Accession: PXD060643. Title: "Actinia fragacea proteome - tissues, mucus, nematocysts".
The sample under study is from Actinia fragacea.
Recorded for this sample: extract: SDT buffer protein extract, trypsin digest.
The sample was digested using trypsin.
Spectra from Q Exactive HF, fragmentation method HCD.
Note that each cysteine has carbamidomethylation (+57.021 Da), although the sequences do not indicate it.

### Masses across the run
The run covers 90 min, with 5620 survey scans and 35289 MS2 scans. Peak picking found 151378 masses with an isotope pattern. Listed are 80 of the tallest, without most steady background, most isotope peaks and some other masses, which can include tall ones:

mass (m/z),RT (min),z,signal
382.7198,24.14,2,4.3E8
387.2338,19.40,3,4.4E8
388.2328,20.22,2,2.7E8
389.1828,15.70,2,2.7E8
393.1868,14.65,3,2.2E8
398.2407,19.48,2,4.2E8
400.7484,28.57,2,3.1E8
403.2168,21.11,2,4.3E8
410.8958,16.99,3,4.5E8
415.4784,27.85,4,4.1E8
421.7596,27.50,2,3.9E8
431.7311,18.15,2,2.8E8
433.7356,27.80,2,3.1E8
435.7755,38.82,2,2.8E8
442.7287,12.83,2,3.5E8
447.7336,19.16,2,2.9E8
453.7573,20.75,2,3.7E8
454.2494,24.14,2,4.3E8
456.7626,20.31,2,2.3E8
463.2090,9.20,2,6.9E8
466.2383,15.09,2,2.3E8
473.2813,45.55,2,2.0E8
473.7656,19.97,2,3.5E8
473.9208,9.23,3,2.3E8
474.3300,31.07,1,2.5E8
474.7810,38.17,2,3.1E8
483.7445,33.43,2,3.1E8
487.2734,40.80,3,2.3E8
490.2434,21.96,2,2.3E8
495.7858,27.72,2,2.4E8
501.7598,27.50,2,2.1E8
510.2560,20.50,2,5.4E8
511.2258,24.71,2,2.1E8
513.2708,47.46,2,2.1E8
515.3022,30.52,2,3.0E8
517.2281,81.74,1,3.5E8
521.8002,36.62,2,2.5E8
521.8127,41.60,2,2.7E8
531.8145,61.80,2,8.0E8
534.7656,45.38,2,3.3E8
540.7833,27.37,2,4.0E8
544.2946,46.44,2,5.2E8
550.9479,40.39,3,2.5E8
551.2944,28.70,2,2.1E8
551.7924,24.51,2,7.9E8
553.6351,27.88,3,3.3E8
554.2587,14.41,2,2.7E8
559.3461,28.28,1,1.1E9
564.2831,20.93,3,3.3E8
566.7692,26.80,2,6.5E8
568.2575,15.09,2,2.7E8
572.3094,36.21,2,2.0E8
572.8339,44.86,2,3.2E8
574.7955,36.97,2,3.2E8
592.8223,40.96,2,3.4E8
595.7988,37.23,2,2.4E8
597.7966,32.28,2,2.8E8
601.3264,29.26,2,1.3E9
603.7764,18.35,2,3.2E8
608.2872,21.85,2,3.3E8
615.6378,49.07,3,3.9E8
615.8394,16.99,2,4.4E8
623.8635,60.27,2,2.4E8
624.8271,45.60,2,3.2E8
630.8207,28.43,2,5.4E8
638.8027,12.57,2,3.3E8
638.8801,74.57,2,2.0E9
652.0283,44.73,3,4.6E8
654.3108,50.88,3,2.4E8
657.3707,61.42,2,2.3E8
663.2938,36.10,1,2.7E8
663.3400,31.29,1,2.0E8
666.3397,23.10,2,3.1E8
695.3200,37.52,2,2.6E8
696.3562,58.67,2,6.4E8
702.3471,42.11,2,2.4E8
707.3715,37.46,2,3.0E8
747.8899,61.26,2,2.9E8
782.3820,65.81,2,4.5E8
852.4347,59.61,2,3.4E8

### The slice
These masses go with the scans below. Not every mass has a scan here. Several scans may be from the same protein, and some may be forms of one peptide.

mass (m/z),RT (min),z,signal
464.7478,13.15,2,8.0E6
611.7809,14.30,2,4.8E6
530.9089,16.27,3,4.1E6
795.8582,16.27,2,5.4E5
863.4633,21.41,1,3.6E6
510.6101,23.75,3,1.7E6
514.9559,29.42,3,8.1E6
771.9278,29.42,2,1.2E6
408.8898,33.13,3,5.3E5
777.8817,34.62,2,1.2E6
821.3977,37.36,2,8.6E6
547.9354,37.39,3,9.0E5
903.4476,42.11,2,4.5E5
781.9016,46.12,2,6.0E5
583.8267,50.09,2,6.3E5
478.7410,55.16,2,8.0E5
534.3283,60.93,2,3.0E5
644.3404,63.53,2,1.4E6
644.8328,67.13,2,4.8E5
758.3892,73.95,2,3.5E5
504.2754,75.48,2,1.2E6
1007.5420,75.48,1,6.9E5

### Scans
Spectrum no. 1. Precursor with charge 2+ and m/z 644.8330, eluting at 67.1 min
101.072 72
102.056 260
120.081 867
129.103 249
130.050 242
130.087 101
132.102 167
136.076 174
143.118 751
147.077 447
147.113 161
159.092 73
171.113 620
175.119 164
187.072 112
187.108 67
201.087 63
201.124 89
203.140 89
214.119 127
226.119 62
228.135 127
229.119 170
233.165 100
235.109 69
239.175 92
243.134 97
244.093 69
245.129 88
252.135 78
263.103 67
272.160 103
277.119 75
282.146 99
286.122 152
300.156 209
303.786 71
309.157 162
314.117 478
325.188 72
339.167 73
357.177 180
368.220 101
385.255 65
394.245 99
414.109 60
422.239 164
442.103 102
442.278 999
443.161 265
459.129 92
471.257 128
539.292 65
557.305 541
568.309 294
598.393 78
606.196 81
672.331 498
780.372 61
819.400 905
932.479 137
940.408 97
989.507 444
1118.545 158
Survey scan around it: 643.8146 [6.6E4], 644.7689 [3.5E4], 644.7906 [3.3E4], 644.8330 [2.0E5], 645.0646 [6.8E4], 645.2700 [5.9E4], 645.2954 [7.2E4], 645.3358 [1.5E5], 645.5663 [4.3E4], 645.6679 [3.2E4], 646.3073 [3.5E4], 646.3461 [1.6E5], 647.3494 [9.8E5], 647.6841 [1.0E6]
Fragment annotation: y1 +R at 175.119, y3 +PL at 385.255, y4 +G at 442.278, y5 +N[Deamidated] at 557.305, y6 +D at 672.331, y7 +F at 819.400, y8 +L at 932.479, y9 +G at 989.507, y10 +E at 1118.545, b2 +GL at 171.113, b3 +E at 300.156, b4 +G at 357.177, b3-H2O at 282.146, b4-H2O at 339.167, a2 at 143.118, a3 at 272.160, internal EG at 187.072, internal FD-CO at 235.109, internal LE at 243.134, internal FD at 263.103, immonium E at 102.056, immonium F at 120.081
Leading candidate: GLEGLFDN[Deamidated]GPLR
Probability: 99%

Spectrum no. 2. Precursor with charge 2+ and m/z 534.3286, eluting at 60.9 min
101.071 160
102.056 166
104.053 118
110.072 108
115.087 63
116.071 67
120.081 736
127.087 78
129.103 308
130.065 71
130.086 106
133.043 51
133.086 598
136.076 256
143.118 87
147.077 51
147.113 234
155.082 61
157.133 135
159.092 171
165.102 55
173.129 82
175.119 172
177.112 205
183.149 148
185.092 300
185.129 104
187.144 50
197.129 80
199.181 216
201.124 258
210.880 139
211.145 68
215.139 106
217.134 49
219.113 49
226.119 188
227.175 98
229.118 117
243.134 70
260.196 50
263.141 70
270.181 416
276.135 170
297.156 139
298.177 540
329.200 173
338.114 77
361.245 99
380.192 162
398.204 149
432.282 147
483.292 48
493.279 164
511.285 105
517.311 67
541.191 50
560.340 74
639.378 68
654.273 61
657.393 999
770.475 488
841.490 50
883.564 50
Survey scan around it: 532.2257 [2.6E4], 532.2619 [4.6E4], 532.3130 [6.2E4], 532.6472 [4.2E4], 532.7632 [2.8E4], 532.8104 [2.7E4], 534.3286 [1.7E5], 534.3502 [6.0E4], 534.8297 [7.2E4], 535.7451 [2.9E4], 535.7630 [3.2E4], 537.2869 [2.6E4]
Fragment annotation: y1 +K at 147.113, y2 +I at 260.196, y3 +T at 361.245, y4 +A at 432.282, y5 +Q at 560.340, y6 +P at 657.393, y6++ at 329.200, y7 +L at 770.475, y8 +I at 883.564, b2 +[Acetyl]-AA at 185.092, b3 +I at 298.177, y1-H2O at 129.103, y1-NH3 at 130.086, y6-H2O at 639.378, a3 at 270.181, internal PQA at 297.156, internal PQAT at 398.204, internal PQATI at 511.285, immonium Q at 101.071
Leading candidate: [Acetyl]-AAILPQATIK
Probability: 99%

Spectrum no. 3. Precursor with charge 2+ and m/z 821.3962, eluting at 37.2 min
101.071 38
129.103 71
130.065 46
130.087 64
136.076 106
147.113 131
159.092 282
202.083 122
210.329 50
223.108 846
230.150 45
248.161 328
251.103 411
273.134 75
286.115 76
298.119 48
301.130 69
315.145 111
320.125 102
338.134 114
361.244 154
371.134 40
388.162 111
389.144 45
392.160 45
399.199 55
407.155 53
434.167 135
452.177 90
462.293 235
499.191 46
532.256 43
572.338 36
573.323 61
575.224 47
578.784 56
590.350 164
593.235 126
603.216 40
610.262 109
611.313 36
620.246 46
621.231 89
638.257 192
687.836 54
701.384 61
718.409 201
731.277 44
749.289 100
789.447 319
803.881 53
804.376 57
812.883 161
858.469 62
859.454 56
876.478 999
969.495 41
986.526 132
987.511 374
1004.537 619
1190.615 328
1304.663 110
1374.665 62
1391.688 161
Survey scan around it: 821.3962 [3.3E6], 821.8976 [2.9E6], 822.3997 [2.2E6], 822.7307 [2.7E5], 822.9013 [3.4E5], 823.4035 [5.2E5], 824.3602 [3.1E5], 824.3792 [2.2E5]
Fragment annotation: y1 +K at 147.113, y2 +T at 248.161, y3 +L at 361.244, y4 +T at 462.293, y5 +Q at 590.350, y6 +Q at 718.409, y7 +A at 789.447, y8 +S at 876.478, y9 +Q at 1004.537, y10 +W at 1190.615, y11 +N at 1304.663, y12 +S at 1391.688, b2 +SY at 251.103, b3 +S at 338.134, b4 +N at 452.177, b5 +W at 638.257, y1-H2O at 129.103, y1-NH3 at 130.087, y2-H2O at 230.150, y5-H2O at 572.338, y5-NH3 at 573.323, y6-NH3 at 701.384, y8-H2O at 858.469, y8-NH3 at 859.454, y9-H2O at 986.526, y9-NH3 at 987.511, y12-NH3 at 1374.665, y12-NH3++ at 687.836, b3-H2O at 320.125, b4-H2O at 434.167, b5-H2O at 620.246, b5-NH3 at 621.231, b6-NH3 at 749.289, a2 at 223.108, a5 at 610.262, precursor-NH3++ at 812.883, internal SN at 202.083, internal NW-CO at 273.134, internal NW at 301.130, internal WQ at 315.145, internal SNW at 388.162, immonium Q at 101.071, immonium Y at 136.076, immonium W at 159.092
Leading candidate: SYSNWQSAQQTLTK
Probability: 99%

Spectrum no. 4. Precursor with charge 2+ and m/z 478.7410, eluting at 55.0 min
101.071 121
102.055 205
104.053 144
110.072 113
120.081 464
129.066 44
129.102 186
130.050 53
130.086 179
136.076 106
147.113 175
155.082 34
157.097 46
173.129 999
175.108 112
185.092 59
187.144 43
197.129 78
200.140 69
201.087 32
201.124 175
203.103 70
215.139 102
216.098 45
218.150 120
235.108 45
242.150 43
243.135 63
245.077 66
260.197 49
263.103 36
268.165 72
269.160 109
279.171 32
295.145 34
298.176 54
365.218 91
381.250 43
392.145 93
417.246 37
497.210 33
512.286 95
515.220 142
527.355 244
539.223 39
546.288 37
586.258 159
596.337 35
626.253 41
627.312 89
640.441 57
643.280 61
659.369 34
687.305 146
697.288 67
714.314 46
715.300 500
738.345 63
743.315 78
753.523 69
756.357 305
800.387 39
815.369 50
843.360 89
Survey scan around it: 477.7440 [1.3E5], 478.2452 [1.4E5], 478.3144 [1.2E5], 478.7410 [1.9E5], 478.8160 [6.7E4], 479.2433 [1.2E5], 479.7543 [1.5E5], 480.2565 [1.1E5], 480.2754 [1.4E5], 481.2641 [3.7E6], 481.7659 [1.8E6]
Fragment annotation: y1 +K at 147.113, y2 +A at 218.150, y3 +F at 365.218, y4 +F at 512.286, y5 +D at 627.312, y6 +E at 756.357, b2 +SL at 201.124, y1-H2O at 129.102, y1-NH3 at 130.086, y2-H2O at 200.140, y6-H2O at 738.345, a2 at 173.129, internal EDF at 392.145, immonium E at 102.055, immonium F at 120.081
Leading candidate: SLEDFFAK
Probability: 99%

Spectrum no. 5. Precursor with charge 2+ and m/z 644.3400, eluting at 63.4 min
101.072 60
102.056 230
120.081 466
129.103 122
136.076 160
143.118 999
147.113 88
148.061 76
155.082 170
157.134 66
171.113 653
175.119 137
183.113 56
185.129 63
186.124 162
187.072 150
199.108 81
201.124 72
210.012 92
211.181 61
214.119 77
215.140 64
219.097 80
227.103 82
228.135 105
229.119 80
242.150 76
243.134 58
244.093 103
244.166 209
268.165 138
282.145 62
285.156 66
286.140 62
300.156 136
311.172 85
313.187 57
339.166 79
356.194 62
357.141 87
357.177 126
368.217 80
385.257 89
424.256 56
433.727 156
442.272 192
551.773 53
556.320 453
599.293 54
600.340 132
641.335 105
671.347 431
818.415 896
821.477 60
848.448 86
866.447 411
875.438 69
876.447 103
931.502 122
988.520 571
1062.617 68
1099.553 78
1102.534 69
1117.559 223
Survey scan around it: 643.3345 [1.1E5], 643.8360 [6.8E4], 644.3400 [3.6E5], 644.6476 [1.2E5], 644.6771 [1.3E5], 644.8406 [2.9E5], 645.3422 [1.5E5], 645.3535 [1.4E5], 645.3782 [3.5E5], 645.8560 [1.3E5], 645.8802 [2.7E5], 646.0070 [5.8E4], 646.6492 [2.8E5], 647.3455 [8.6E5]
Against scan 1, the neutral mass is about 0.99 Da lighter. Recurring here: that scan's b2, b3, b4, y1, y3 and y4. Shifted by that mass: scan 1's y5 to 556.320, y6 to 671.347, y7 to 818.415, y8 to 931.502, y9 to 988.520.
Fragment annotation: y1 +R at 175.119, y3 +PL at 385.257, y4 +G at 442.272, y5 +N at 556.320, y6 +D at 671.347, y7 +F at 818.415, y8 +L at 931.502, y9 +G at 988.520, y10 +E at 1117.559, b2 +GL at 171.113, b3 +E at 300.156, b4 +G at 357.177, y10-H2O at 1099.553, b3-H2O at 282.145, b4-H2O at 339.166, a2 at 143.118, internal GP at 155.082, internal EG at 187.072, internal LE-CO at 215.140, internal LE at 243.134, internal GPL at 268.165, immonium E at 102.056, immonium F at 120.081
Leading candidate: GLEGLFDNGPLR
Probability: 99%

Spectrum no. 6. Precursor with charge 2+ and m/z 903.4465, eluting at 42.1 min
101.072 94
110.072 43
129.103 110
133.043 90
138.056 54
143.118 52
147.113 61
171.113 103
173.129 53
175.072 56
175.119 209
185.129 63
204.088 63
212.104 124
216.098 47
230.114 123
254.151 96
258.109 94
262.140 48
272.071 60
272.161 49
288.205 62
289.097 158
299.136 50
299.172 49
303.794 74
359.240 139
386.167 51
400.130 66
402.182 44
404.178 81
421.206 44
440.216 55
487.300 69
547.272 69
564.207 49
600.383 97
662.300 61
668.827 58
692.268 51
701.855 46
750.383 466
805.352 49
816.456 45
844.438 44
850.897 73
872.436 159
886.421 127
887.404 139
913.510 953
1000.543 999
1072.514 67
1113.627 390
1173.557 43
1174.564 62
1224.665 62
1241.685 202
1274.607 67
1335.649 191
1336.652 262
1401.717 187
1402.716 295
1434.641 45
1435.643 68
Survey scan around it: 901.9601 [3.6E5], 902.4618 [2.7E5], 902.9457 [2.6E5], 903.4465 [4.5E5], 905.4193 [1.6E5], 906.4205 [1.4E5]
Fragment annotation: y1 +R at 175.119, y2 +I at 288.205, y3 +A at 359.240, y4 +Q at 487.300, y5 +I at 600.383, y7 +SE at 816.456, y8 +P at 913.510, y9 +S at 1000.543, y10 +L at 1113.627, y11 +Q at 1241.685, y12 +C at 1401.717, b2 +SS at 175.072, b4 +TQ at 404.178, b5 +C at 564.207, b6 +Q at 692.268, b7 +L at 805.352, y11-NH3 at 1224.665, b3-H2O at 258.109, b4-H2O at 386.167, internal AI at 185.129, internal TQ-H2O at 212.104, internal TQ at 230.114, internal QC at 289.097, internal CQL at 402.182, immonium Q at 101.072, immonium C(cam) at 133.043, y12 M+1 at 1402.716
Leading candidate: SSTQCQLSPSEIQAIR via the M+1 peak
Probability: 99%

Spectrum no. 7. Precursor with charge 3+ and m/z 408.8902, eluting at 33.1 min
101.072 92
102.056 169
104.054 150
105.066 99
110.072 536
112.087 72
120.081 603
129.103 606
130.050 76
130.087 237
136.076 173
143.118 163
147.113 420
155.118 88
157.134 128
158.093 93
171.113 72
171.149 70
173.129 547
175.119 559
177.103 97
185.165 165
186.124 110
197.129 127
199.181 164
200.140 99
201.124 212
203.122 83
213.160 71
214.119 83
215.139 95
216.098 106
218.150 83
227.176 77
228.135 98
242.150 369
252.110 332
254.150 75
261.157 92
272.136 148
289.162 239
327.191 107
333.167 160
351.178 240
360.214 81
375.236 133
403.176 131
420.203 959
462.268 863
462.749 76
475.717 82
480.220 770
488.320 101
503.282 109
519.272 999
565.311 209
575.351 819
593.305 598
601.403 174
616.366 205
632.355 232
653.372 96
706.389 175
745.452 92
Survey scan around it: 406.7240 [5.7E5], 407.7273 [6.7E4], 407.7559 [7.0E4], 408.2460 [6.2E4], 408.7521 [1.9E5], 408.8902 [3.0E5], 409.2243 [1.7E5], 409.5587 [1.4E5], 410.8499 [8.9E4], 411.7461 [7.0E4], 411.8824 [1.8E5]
Fragment annotation: y1 +R at 175.119, y2 +N at 289.162, y3 +M at 420.203, y4 +V at 519.272, y5 +L at 632.355, b2 +HN at 252.110, b3 +V at 351.178, b4 +E at 480.220, b5 +L at 593.305, b6 +L at 706.389, y1-NH3 at 158.093, y2-NH3 at 272.136, y3-NH3 at 403.176, b3-H2O at 333.167, a5 at 565.311, internal LV-CO at 185.165, internal NV-CO at 186.124, internal LL-CO at 199.181, internal LV at 213.160, internal NV at 214.119, internal LL at 227.176, immonium E at 102.056, immonium M at 104.054, immonium H at 110.072, immonium R-NH3 at 112.087
Leading candidate: HNVELLVMNR
Probability: 99%

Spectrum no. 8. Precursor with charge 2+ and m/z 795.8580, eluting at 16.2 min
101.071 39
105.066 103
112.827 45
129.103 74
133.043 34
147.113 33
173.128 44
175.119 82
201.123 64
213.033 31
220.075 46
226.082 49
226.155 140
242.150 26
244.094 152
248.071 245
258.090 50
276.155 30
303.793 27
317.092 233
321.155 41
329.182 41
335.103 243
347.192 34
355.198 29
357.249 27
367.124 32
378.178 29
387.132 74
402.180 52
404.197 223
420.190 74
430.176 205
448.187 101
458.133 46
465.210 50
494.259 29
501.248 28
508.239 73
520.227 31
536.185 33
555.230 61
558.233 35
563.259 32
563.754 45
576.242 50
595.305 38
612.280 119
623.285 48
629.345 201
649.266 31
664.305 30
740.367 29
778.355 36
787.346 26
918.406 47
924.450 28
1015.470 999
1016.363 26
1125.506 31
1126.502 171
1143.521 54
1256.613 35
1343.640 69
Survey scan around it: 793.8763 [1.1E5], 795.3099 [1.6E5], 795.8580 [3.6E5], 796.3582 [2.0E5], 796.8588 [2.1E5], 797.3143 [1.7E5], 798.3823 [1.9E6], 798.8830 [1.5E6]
Fragment annotation: y1 +K at 147.113, y3 +PC at 404.197, y5 +PK at 629.345, y8 +PCE at 1015.470, y8++ at 508.239, y9 +Q at 1143.521, y10 +L at 1256.613, y11 +S at 1343.640, b2 +SC at 248.071, b3 +S at 335.103, b4 +L at 448.187, b5 +Q at 576.242, y1-H2O at 129.103, y9-NH3 at 1126.502, y9-H2O++ at 563.259, y9-NH3++ at 563.754, b3-H2O at 317.092, b4-H2O at 430.176, b5-H2O at 558.233, a2 at 220.075, a4 at 420.190, precursor-NH3++ at 787.346, internal SL-CO at 173.128, internal SL at 201.123, internal PK at 226.155, internal LQ at 242.150, internal PC at 258.090, internal SLQ at 329.182, internal EPK at 355.198, internal PCE at 387.132, internal PCEPK at 612.280, immonium Q at 101.071, immonium C(cam) at 133.043
Leading candidate: SCSLQPCEPKPCK
Probability: 99%

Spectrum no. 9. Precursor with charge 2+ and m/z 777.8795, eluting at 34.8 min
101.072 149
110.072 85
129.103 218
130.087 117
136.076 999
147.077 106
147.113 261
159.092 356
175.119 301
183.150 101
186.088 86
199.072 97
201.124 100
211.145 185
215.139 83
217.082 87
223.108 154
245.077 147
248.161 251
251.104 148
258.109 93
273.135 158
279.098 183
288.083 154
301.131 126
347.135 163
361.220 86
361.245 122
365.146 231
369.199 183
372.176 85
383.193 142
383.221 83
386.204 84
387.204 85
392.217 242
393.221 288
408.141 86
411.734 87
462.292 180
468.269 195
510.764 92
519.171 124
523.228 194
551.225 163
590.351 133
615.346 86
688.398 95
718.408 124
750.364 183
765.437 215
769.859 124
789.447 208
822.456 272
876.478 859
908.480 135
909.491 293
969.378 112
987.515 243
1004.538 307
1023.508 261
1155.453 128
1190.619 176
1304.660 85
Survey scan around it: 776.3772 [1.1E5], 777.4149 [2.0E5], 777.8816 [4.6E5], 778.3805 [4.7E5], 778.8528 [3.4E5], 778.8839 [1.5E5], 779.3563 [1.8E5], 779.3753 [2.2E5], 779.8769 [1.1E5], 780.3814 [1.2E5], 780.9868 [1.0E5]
Against scan 3, this peptide measures about 87.03 Da lighter. The peaks in common include scan 3's y4, y5, y6, y7, y8, y9, y10 and y11. Shifted by that mass: scan 3's b3 to 251.104 (b2 here), b4 to 365.146 (b3 here), b5 to 551.225 (b4 here).
Fragment annotation: y1 +K at 147.113, y2 +T at 248.161, y3 +L at 361.245, y4 +T at 462.292, y5 +Q at 590.351, y6 +Q at 718.408, y7 +A at 789.447, y8 +S at 876.478, y9 +Q at 1004.538, y10 +W at 1190.619, y11 +N at 1304.660, b2 +YS at 251.104, b3 +N at 365.146, b4 +W at 551.225, y1-H2O at 129.103, y1-NH3 at 130.087, y9-NH3 at 987.515, b3-H2O at 347.135, a2 at 223.108, a4 at 523.228, internal TL at 215.139, internal NW-CO at 273.135, internal NW at 301.131, immonium Q at 101.072, immonium Y at 136.076, immonium W at 159.092
Leading candidate: YSNWQSAQQTLTK
Probability: 99%

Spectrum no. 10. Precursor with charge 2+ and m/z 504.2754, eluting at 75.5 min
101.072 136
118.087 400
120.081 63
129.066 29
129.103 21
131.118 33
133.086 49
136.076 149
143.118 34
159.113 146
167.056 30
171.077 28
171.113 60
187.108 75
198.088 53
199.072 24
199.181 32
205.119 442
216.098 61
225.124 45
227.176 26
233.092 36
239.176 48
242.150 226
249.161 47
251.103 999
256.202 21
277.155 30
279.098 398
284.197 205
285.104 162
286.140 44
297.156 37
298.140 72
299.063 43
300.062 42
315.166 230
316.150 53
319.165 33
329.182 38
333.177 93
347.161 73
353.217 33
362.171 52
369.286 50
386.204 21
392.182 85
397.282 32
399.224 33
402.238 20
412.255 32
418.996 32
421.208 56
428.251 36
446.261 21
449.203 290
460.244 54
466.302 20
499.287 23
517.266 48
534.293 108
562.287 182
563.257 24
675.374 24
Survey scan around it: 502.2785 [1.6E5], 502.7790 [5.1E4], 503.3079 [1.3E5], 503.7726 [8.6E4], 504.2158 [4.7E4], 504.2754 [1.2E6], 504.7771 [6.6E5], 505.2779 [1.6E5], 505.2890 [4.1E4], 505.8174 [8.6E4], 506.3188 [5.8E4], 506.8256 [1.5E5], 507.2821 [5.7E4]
Fragment annotation: y1 +V at 118.087, y2 +S at 205.119, y3 +Q at 333.177, y4 +I at 446.261, b2 +DY at 279.098, b3 +I at 392.182, b4 +G at 449.203, b5 +L at 562.287, b6 +I at 675.374, y2-H2O at 187.108, y3-H2O at 315.166, y3-NH3 at 316.150, y4-H2O at 428.251, a2 at 251.103, a4 at 421.208, a5 at 534.293, internal IG-CO at 143.118, internal IG at 171.113, internal QS-H2O at 198.088, internal LI-CO at 199.181, internal QS at 216.098, internal LI at 227.176, internal IQ at 242.150, internal YI-CO at 249.161, internal YI at 277.155, internal IGL at 284.197, internal IQS at 329.182, internal IGLI at 397.282, internal GLIQ at 412.255, immonium Q at 101.072, immonium Y at 136.076
Leading candidate: DYIGLIQSV
Probability: 99%

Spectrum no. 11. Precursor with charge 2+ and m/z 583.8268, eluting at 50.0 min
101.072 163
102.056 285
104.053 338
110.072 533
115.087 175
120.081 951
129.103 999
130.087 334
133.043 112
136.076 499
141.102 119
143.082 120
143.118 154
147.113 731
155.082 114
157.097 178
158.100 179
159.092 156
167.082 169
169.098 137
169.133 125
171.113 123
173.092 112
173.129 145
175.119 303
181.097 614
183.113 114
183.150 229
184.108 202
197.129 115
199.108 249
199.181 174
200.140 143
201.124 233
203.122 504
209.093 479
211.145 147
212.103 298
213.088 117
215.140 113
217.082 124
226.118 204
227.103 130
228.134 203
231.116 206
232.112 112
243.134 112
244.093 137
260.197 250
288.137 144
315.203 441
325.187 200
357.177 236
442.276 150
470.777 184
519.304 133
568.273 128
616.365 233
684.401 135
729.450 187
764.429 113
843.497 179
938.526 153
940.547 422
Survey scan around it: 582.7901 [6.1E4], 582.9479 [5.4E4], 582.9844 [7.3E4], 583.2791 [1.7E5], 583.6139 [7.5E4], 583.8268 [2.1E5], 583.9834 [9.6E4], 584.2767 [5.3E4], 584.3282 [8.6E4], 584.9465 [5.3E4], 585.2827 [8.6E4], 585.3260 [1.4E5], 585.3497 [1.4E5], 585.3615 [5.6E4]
Fragment annotation: y1 +K at 147.113, y2 +L at 260.197, y5 +NEI at 616.365, y6 +L at 729.450, y7 +N at 843.497, y8 +P at 940.547, y8++ at 470.777, y9++ +P at 519.304, b2 +EP at 227.103, y1-H2O at 129.103, y1-NH3 at 130.087, b2-H2O at 209.093, a1 at 102.056, a2 at 199.108, internal PNL at 325.187, internal LNE at 357.177, internal PNLNE at 568.273
Leading candidate: EPPNLNEILK
Probability: 99%

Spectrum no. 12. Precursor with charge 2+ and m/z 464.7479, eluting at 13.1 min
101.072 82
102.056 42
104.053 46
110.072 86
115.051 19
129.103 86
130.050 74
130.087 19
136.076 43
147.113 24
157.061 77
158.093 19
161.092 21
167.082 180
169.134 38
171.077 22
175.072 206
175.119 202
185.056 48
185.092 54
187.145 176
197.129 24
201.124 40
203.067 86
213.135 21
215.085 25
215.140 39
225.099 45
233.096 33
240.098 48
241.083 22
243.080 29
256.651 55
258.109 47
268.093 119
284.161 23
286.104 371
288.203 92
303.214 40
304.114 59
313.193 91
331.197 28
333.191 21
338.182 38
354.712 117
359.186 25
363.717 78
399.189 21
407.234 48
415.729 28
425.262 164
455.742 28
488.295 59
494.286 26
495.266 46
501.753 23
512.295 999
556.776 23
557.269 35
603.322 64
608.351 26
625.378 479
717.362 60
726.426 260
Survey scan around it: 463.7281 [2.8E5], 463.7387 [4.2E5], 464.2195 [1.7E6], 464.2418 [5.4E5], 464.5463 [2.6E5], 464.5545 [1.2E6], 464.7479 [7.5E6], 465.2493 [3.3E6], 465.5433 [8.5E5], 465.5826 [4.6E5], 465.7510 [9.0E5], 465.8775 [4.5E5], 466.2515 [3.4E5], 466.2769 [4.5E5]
Fragment annotation: no ion series assigned
Leading candidate: no confident match

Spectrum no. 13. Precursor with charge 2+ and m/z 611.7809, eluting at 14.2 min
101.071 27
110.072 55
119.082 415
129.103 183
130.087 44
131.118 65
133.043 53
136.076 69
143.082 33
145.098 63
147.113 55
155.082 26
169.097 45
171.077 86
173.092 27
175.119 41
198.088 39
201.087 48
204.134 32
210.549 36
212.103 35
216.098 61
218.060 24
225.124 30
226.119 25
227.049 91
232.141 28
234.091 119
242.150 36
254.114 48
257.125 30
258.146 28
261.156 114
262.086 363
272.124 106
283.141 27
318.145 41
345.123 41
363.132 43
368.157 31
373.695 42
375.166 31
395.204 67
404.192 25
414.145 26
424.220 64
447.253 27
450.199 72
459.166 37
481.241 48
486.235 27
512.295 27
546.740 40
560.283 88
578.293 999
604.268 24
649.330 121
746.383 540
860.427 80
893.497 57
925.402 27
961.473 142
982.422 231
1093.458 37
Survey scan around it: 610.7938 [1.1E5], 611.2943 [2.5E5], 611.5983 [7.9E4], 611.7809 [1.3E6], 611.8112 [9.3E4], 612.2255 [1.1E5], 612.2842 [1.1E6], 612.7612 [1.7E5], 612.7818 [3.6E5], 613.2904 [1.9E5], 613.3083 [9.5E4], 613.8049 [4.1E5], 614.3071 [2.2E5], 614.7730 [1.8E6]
Fragment annotation: y1 +K at 147.113, y2 +G at 204.134, y3 +G at 261.156, y4 +Y at 424.220, y5 +G at 481.241, y6 +P at 578.293, y7 +A at 649.330, y8 +P at 746.383, y8++ at 373.695, y9 +N at 860.427, y10 +T at 961.473, b2 +TC at 262.086, b3 +T at 363.132, y1-H2O at 129.103, y1-NH3 at 130.087, b3-H2O at 345.123, b4-H2O at 459.166, a2 at 234.091, internal PG at 155.082, internal PA at 169.097, internal TN-H2O at 198.088, internal NP at 212.103, internal TN at 216.098, internal APG at 226.119, internal NPA at 283.141, internal PGY at 318.145, internal PGYG at 375.166, internal PAPGY at 486.235, immonium C(cam) at 133.043, immonium Y at 136.076
Leading candidate: TCTNPAPGYGGK
Probability: 99%

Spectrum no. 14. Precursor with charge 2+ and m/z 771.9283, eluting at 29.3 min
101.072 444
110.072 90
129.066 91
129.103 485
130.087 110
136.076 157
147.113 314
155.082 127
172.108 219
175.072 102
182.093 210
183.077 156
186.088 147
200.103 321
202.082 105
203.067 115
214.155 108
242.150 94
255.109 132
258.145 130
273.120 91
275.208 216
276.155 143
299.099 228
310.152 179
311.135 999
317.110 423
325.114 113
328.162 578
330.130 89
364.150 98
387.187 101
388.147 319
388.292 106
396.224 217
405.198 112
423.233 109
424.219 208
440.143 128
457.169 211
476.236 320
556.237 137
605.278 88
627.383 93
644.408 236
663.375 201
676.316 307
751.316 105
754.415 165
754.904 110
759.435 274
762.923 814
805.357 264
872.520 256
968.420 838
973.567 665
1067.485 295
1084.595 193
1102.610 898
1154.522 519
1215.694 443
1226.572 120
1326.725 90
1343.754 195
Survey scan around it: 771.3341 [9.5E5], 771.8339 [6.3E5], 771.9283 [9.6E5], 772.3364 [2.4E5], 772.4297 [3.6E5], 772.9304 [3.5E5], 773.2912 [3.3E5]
Fragment annotation: y1 +K at 147.113, y2 +K at 275.208, y3 +L at 388.292, y5 +QQ at 644.408, y6 +D at 759.435, y7 +L at 872.520, y8 +T at 973.567, y9 +E at 1102.610, y10 +I at 1215.694, y11 +Q at 1343.754, b2 +QA at 200.103, b3 +Q at 328.162, y1-H2O at 129.103, y1-NH3 at 130.087, y5-NH3 at 627.383, y9-H2O at 1084.595, y11-NH3 at 1326.725, y11-H2O++ at 663.375, b2-H2O at 182.093, b2-NH3 at 183.077, b3-H2O at 310.152, b3-NH3 at 311.135, b4-H2O at 423.233, b4-NH3 at 424.219, a1 at 101.072, a2 at 172.108, precursor-H2O++ at 762.923, internal QI-CO at 214.155, internal QI at 242.150
Leading candidate: QAQIETLDQQLKK
Probability: 99%
Probably co-isolated: DSNASVYEAEAEEK [z=2] - b2 at 203.067, y2 at 276.155, b3 at 317.110, b4 at 388.147, y3 at 405.198, y4 at 476.236, y5 at 605.278, y6 at 676.316, y7 at 805.357, y8 at 968.420, y9 at 1067.485, y10 at 1154.522

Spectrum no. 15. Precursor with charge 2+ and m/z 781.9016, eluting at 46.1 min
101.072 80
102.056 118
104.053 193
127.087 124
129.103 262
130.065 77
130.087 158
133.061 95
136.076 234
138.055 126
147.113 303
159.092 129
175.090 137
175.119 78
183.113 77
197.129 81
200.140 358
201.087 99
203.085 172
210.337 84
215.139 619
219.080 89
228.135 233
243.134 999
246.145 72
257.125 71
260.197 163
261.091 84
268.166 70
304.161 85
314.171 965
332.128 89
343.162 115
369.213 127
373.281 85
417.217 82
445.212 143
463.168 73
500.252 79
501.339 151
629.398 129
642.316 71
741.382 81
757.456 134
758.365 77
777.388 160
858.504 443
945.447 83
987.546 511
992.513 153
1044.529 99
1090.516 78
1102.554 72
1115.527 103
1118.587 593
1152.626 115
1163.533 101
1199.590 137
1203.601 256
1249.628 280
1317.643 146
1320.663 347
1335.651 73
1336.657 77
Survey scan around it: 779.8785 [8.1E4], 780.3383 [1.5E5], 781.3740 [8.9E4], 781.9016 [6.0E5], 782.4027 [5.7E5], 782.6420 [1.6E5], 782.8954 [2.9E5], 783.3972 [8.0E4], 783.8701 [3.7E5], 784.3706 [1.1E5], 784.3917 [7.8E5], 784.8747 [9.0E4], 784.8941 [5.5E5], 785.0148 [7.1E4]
Fragment annotation: y1 +K at 147.113, y2 +I at 260.197, y3 +L at 373.281, y4 +Q at 501.339, y5 +Q at 629.398, y6 +Q at 757.456, y7 +T at 858.504, y8 +E at 987.546, y9 +M at 1118.587, y10 +M at 1249.628, y11 +A at 1320.663, b2 +LE at 243.134, b3 +A at 314.171, b4 +M at 445.212, y1-H2O at 129.103, y1-NH3 at 130.087, a2 at 215.139, a4 at 417.217, internal AM-CO at 175.090, internal EA at 201.087, internal AM at 203.085, internal QQ at 257.125, internal ME at 261.091, internal EAM at 332.128, internal EAMM at 463.168, immonium Q at 101.072, immonium E at 102.056, immonium M at 104.053
Leading candidate: LEAMMETQQQLIK
Probability: 99%

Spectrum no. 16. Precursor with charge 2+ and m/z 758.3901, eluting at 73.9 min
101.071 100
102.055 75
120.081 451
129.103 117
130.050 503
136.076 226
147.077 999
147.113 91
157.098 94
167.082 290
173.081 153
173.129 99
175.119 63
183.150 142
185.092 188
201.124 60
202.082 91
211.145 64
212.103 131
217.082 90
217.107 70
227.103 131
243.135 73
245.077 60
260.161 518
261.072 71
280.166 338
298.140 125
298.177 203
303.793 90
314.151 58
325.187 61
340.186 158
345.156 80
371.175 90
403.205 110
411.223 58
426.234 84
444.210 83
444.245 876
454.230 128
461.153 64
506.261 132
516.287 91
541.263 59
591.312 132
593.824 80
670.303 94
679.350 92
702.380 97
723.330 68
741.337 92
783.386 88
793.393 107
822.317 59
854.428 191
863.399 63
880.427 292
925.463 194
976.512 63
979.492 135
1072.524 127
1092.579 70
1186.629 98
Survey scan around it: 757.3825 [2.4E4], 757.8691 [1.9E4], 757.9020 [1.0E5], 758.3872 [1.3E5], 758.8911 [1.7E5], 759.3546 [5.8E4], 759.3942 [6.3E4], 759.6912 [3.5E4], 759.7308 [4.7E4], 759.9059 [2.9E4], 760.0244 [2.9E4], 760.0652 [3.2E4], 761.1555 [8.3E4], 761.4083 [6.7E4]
Fragment annotation: y1 +Q at 147.077, y2 +L at 260.161, y4 +PS at 444.245, y5 +F at 591.312, b3 +APE at 298.140, b4 +I at 411.223, b7 +NSE at 741.337, b8 +I at 854.428, b9 +A at 925.463, b10 +F at 1072.524, y1-NH3 at 130.050, y2-NH3 at 243.135, y4-H2O at 426.234, b7-H2O at 723.330, internal PS-CO at 157.098, internal PS-H2O at 167.082, internal SL-CO at 173.129, internal PS at 185.092, internal SL at 201.124, internal NS at 202.082, internal SE at 217.082, internal PE at 227.103, internal PSL-H2O at 280.166, internal PSL at 298.177, internal PEI at 340.186, internal EINS at 444.210, internal PEIN at 454.230, internal PEINS at 541.263, internal PEINSE at 670.303, immonium Q at 101.071, immonium E at 102.055, immonium F at 120.081
Leading candidate: APEINSEIAFPSLQ
Probability: 99%

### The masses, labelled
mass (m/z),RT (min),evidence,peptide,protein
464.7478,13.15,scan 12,unassigned,-
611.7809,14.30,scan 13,TCTNPAPGYGGK,Coadhesin-like (A0A6P8HJ95)
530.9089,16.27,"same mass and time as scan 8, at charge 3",SCSLQPCEPKPCK,Coadhesin-like (A0A6P8HJ95)
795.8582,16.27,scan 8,SCSLQPCEPKPCK,Coadhesin-like (A0A6P8HJ95)
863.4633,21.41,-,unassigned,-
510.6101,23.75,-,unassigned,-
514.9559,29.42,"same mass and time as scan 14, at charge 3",QAQIETLDQQLKK,Sorting nexin-2 (A0A6P8IA27)
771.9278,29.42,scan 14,QAQIETLDQQLKK,Sorting nexin-2 (A0A6P8IA27)
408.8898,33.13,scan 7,HNVELLVMNR,Sorting nexin-2 (A0A6P8IA27)
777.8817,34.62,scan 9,YSNWQSAQQTLTK,Sorting nexin-2 (A0A6P8IA27)
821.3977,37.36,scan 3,SYSNWQSAQQTLTK,Sorting nexin-2 (A0A6P8IA27)
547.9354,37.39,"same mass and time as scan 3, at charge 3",SYSNWQSAQQTLTK,Sorting nexin-2 (A0A6P8IA27)
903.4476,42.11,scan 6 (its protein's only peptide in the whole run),SSTQCQLSPSEIQAIR via the M+1 peak,Nucleolar protein 4-like isoform X1 (A0A6P8HGE1) (rests on one peptide)
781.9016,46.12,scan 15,LEAMMETQQQLIK,Sorting nexin-2 (A0A6P8IA27)
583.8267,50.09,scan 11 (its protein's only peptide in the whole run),EPPNLNEILK,Nucleolar protein 4-like isoform X1 (A0A6P8HGE1) (rests on one peptide)
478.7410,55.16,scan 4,SLEDFFAK,Protein CDV3 homolog (A0A6P8HQD0)
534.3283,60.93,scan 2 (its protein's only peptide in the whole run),[Acetyl]-AAILPQATIK,Tripartite motif-containing protein 45-like isoform X1 (A0A6P8HNK5) (rests on one peptide)
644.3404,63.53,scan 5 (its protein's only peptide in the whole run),GLEGLFDNGPLR,Gamma-glutamyl peptidase 5-like (A0A6P8I8S2) (rests on one peptide)
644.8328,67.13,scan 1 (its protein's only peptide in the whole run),GLEGLFDN[Deamidated]GPLR,Gamma-glutamyl peptidase 5-like (A0A6P8I8S2) (rests on one peptide)
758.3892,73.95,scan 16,APEINSEIAFPSLQ,Protein CDV3 homolog (A0A6P8HQD0)
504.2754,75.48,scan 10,DYIGLIQSV,Sorting nexin-2 (A0A6P8IA27)
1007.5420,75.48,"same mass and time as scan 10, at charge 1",DYIGLIQSV,Sorting nexin-2 (A0A6P8IA27)

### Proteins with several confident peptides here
- Scans 3, 7, 9, 10, 14 and 15: 6 peptides of Sorting nexin-2 (LOC116297462, A0A6P8IA27, Actinia tenebrosa). These scans cover residues 284-296, 299-308, 369-377, 387-400 and 468-480 of its 493 residues.
- Scans 4 and 16: 2 peptides of Protein CDV3 homolog (LOC116291778, A0A6P8HQD0, Actinia tenebrosa). These scans cover residues 60-67 and 226-239 of its 288 residues.
- Scans 6 and 11: 2 peptides of Nucleolar protein 4-like isoform X1 (LOC116288926, A0A6P8HGE1, Actinia tenebrosa). These scans cover residues 471-480 and 662-677 of its 704 residues.
- Scans 8 and 13: 2 peptides of Coadhesin-like (LOC116291854, A0A6P8HJ95, Actinia tenebrosa). These scans cover residues 412-423 and 572-584 of its 611 residues.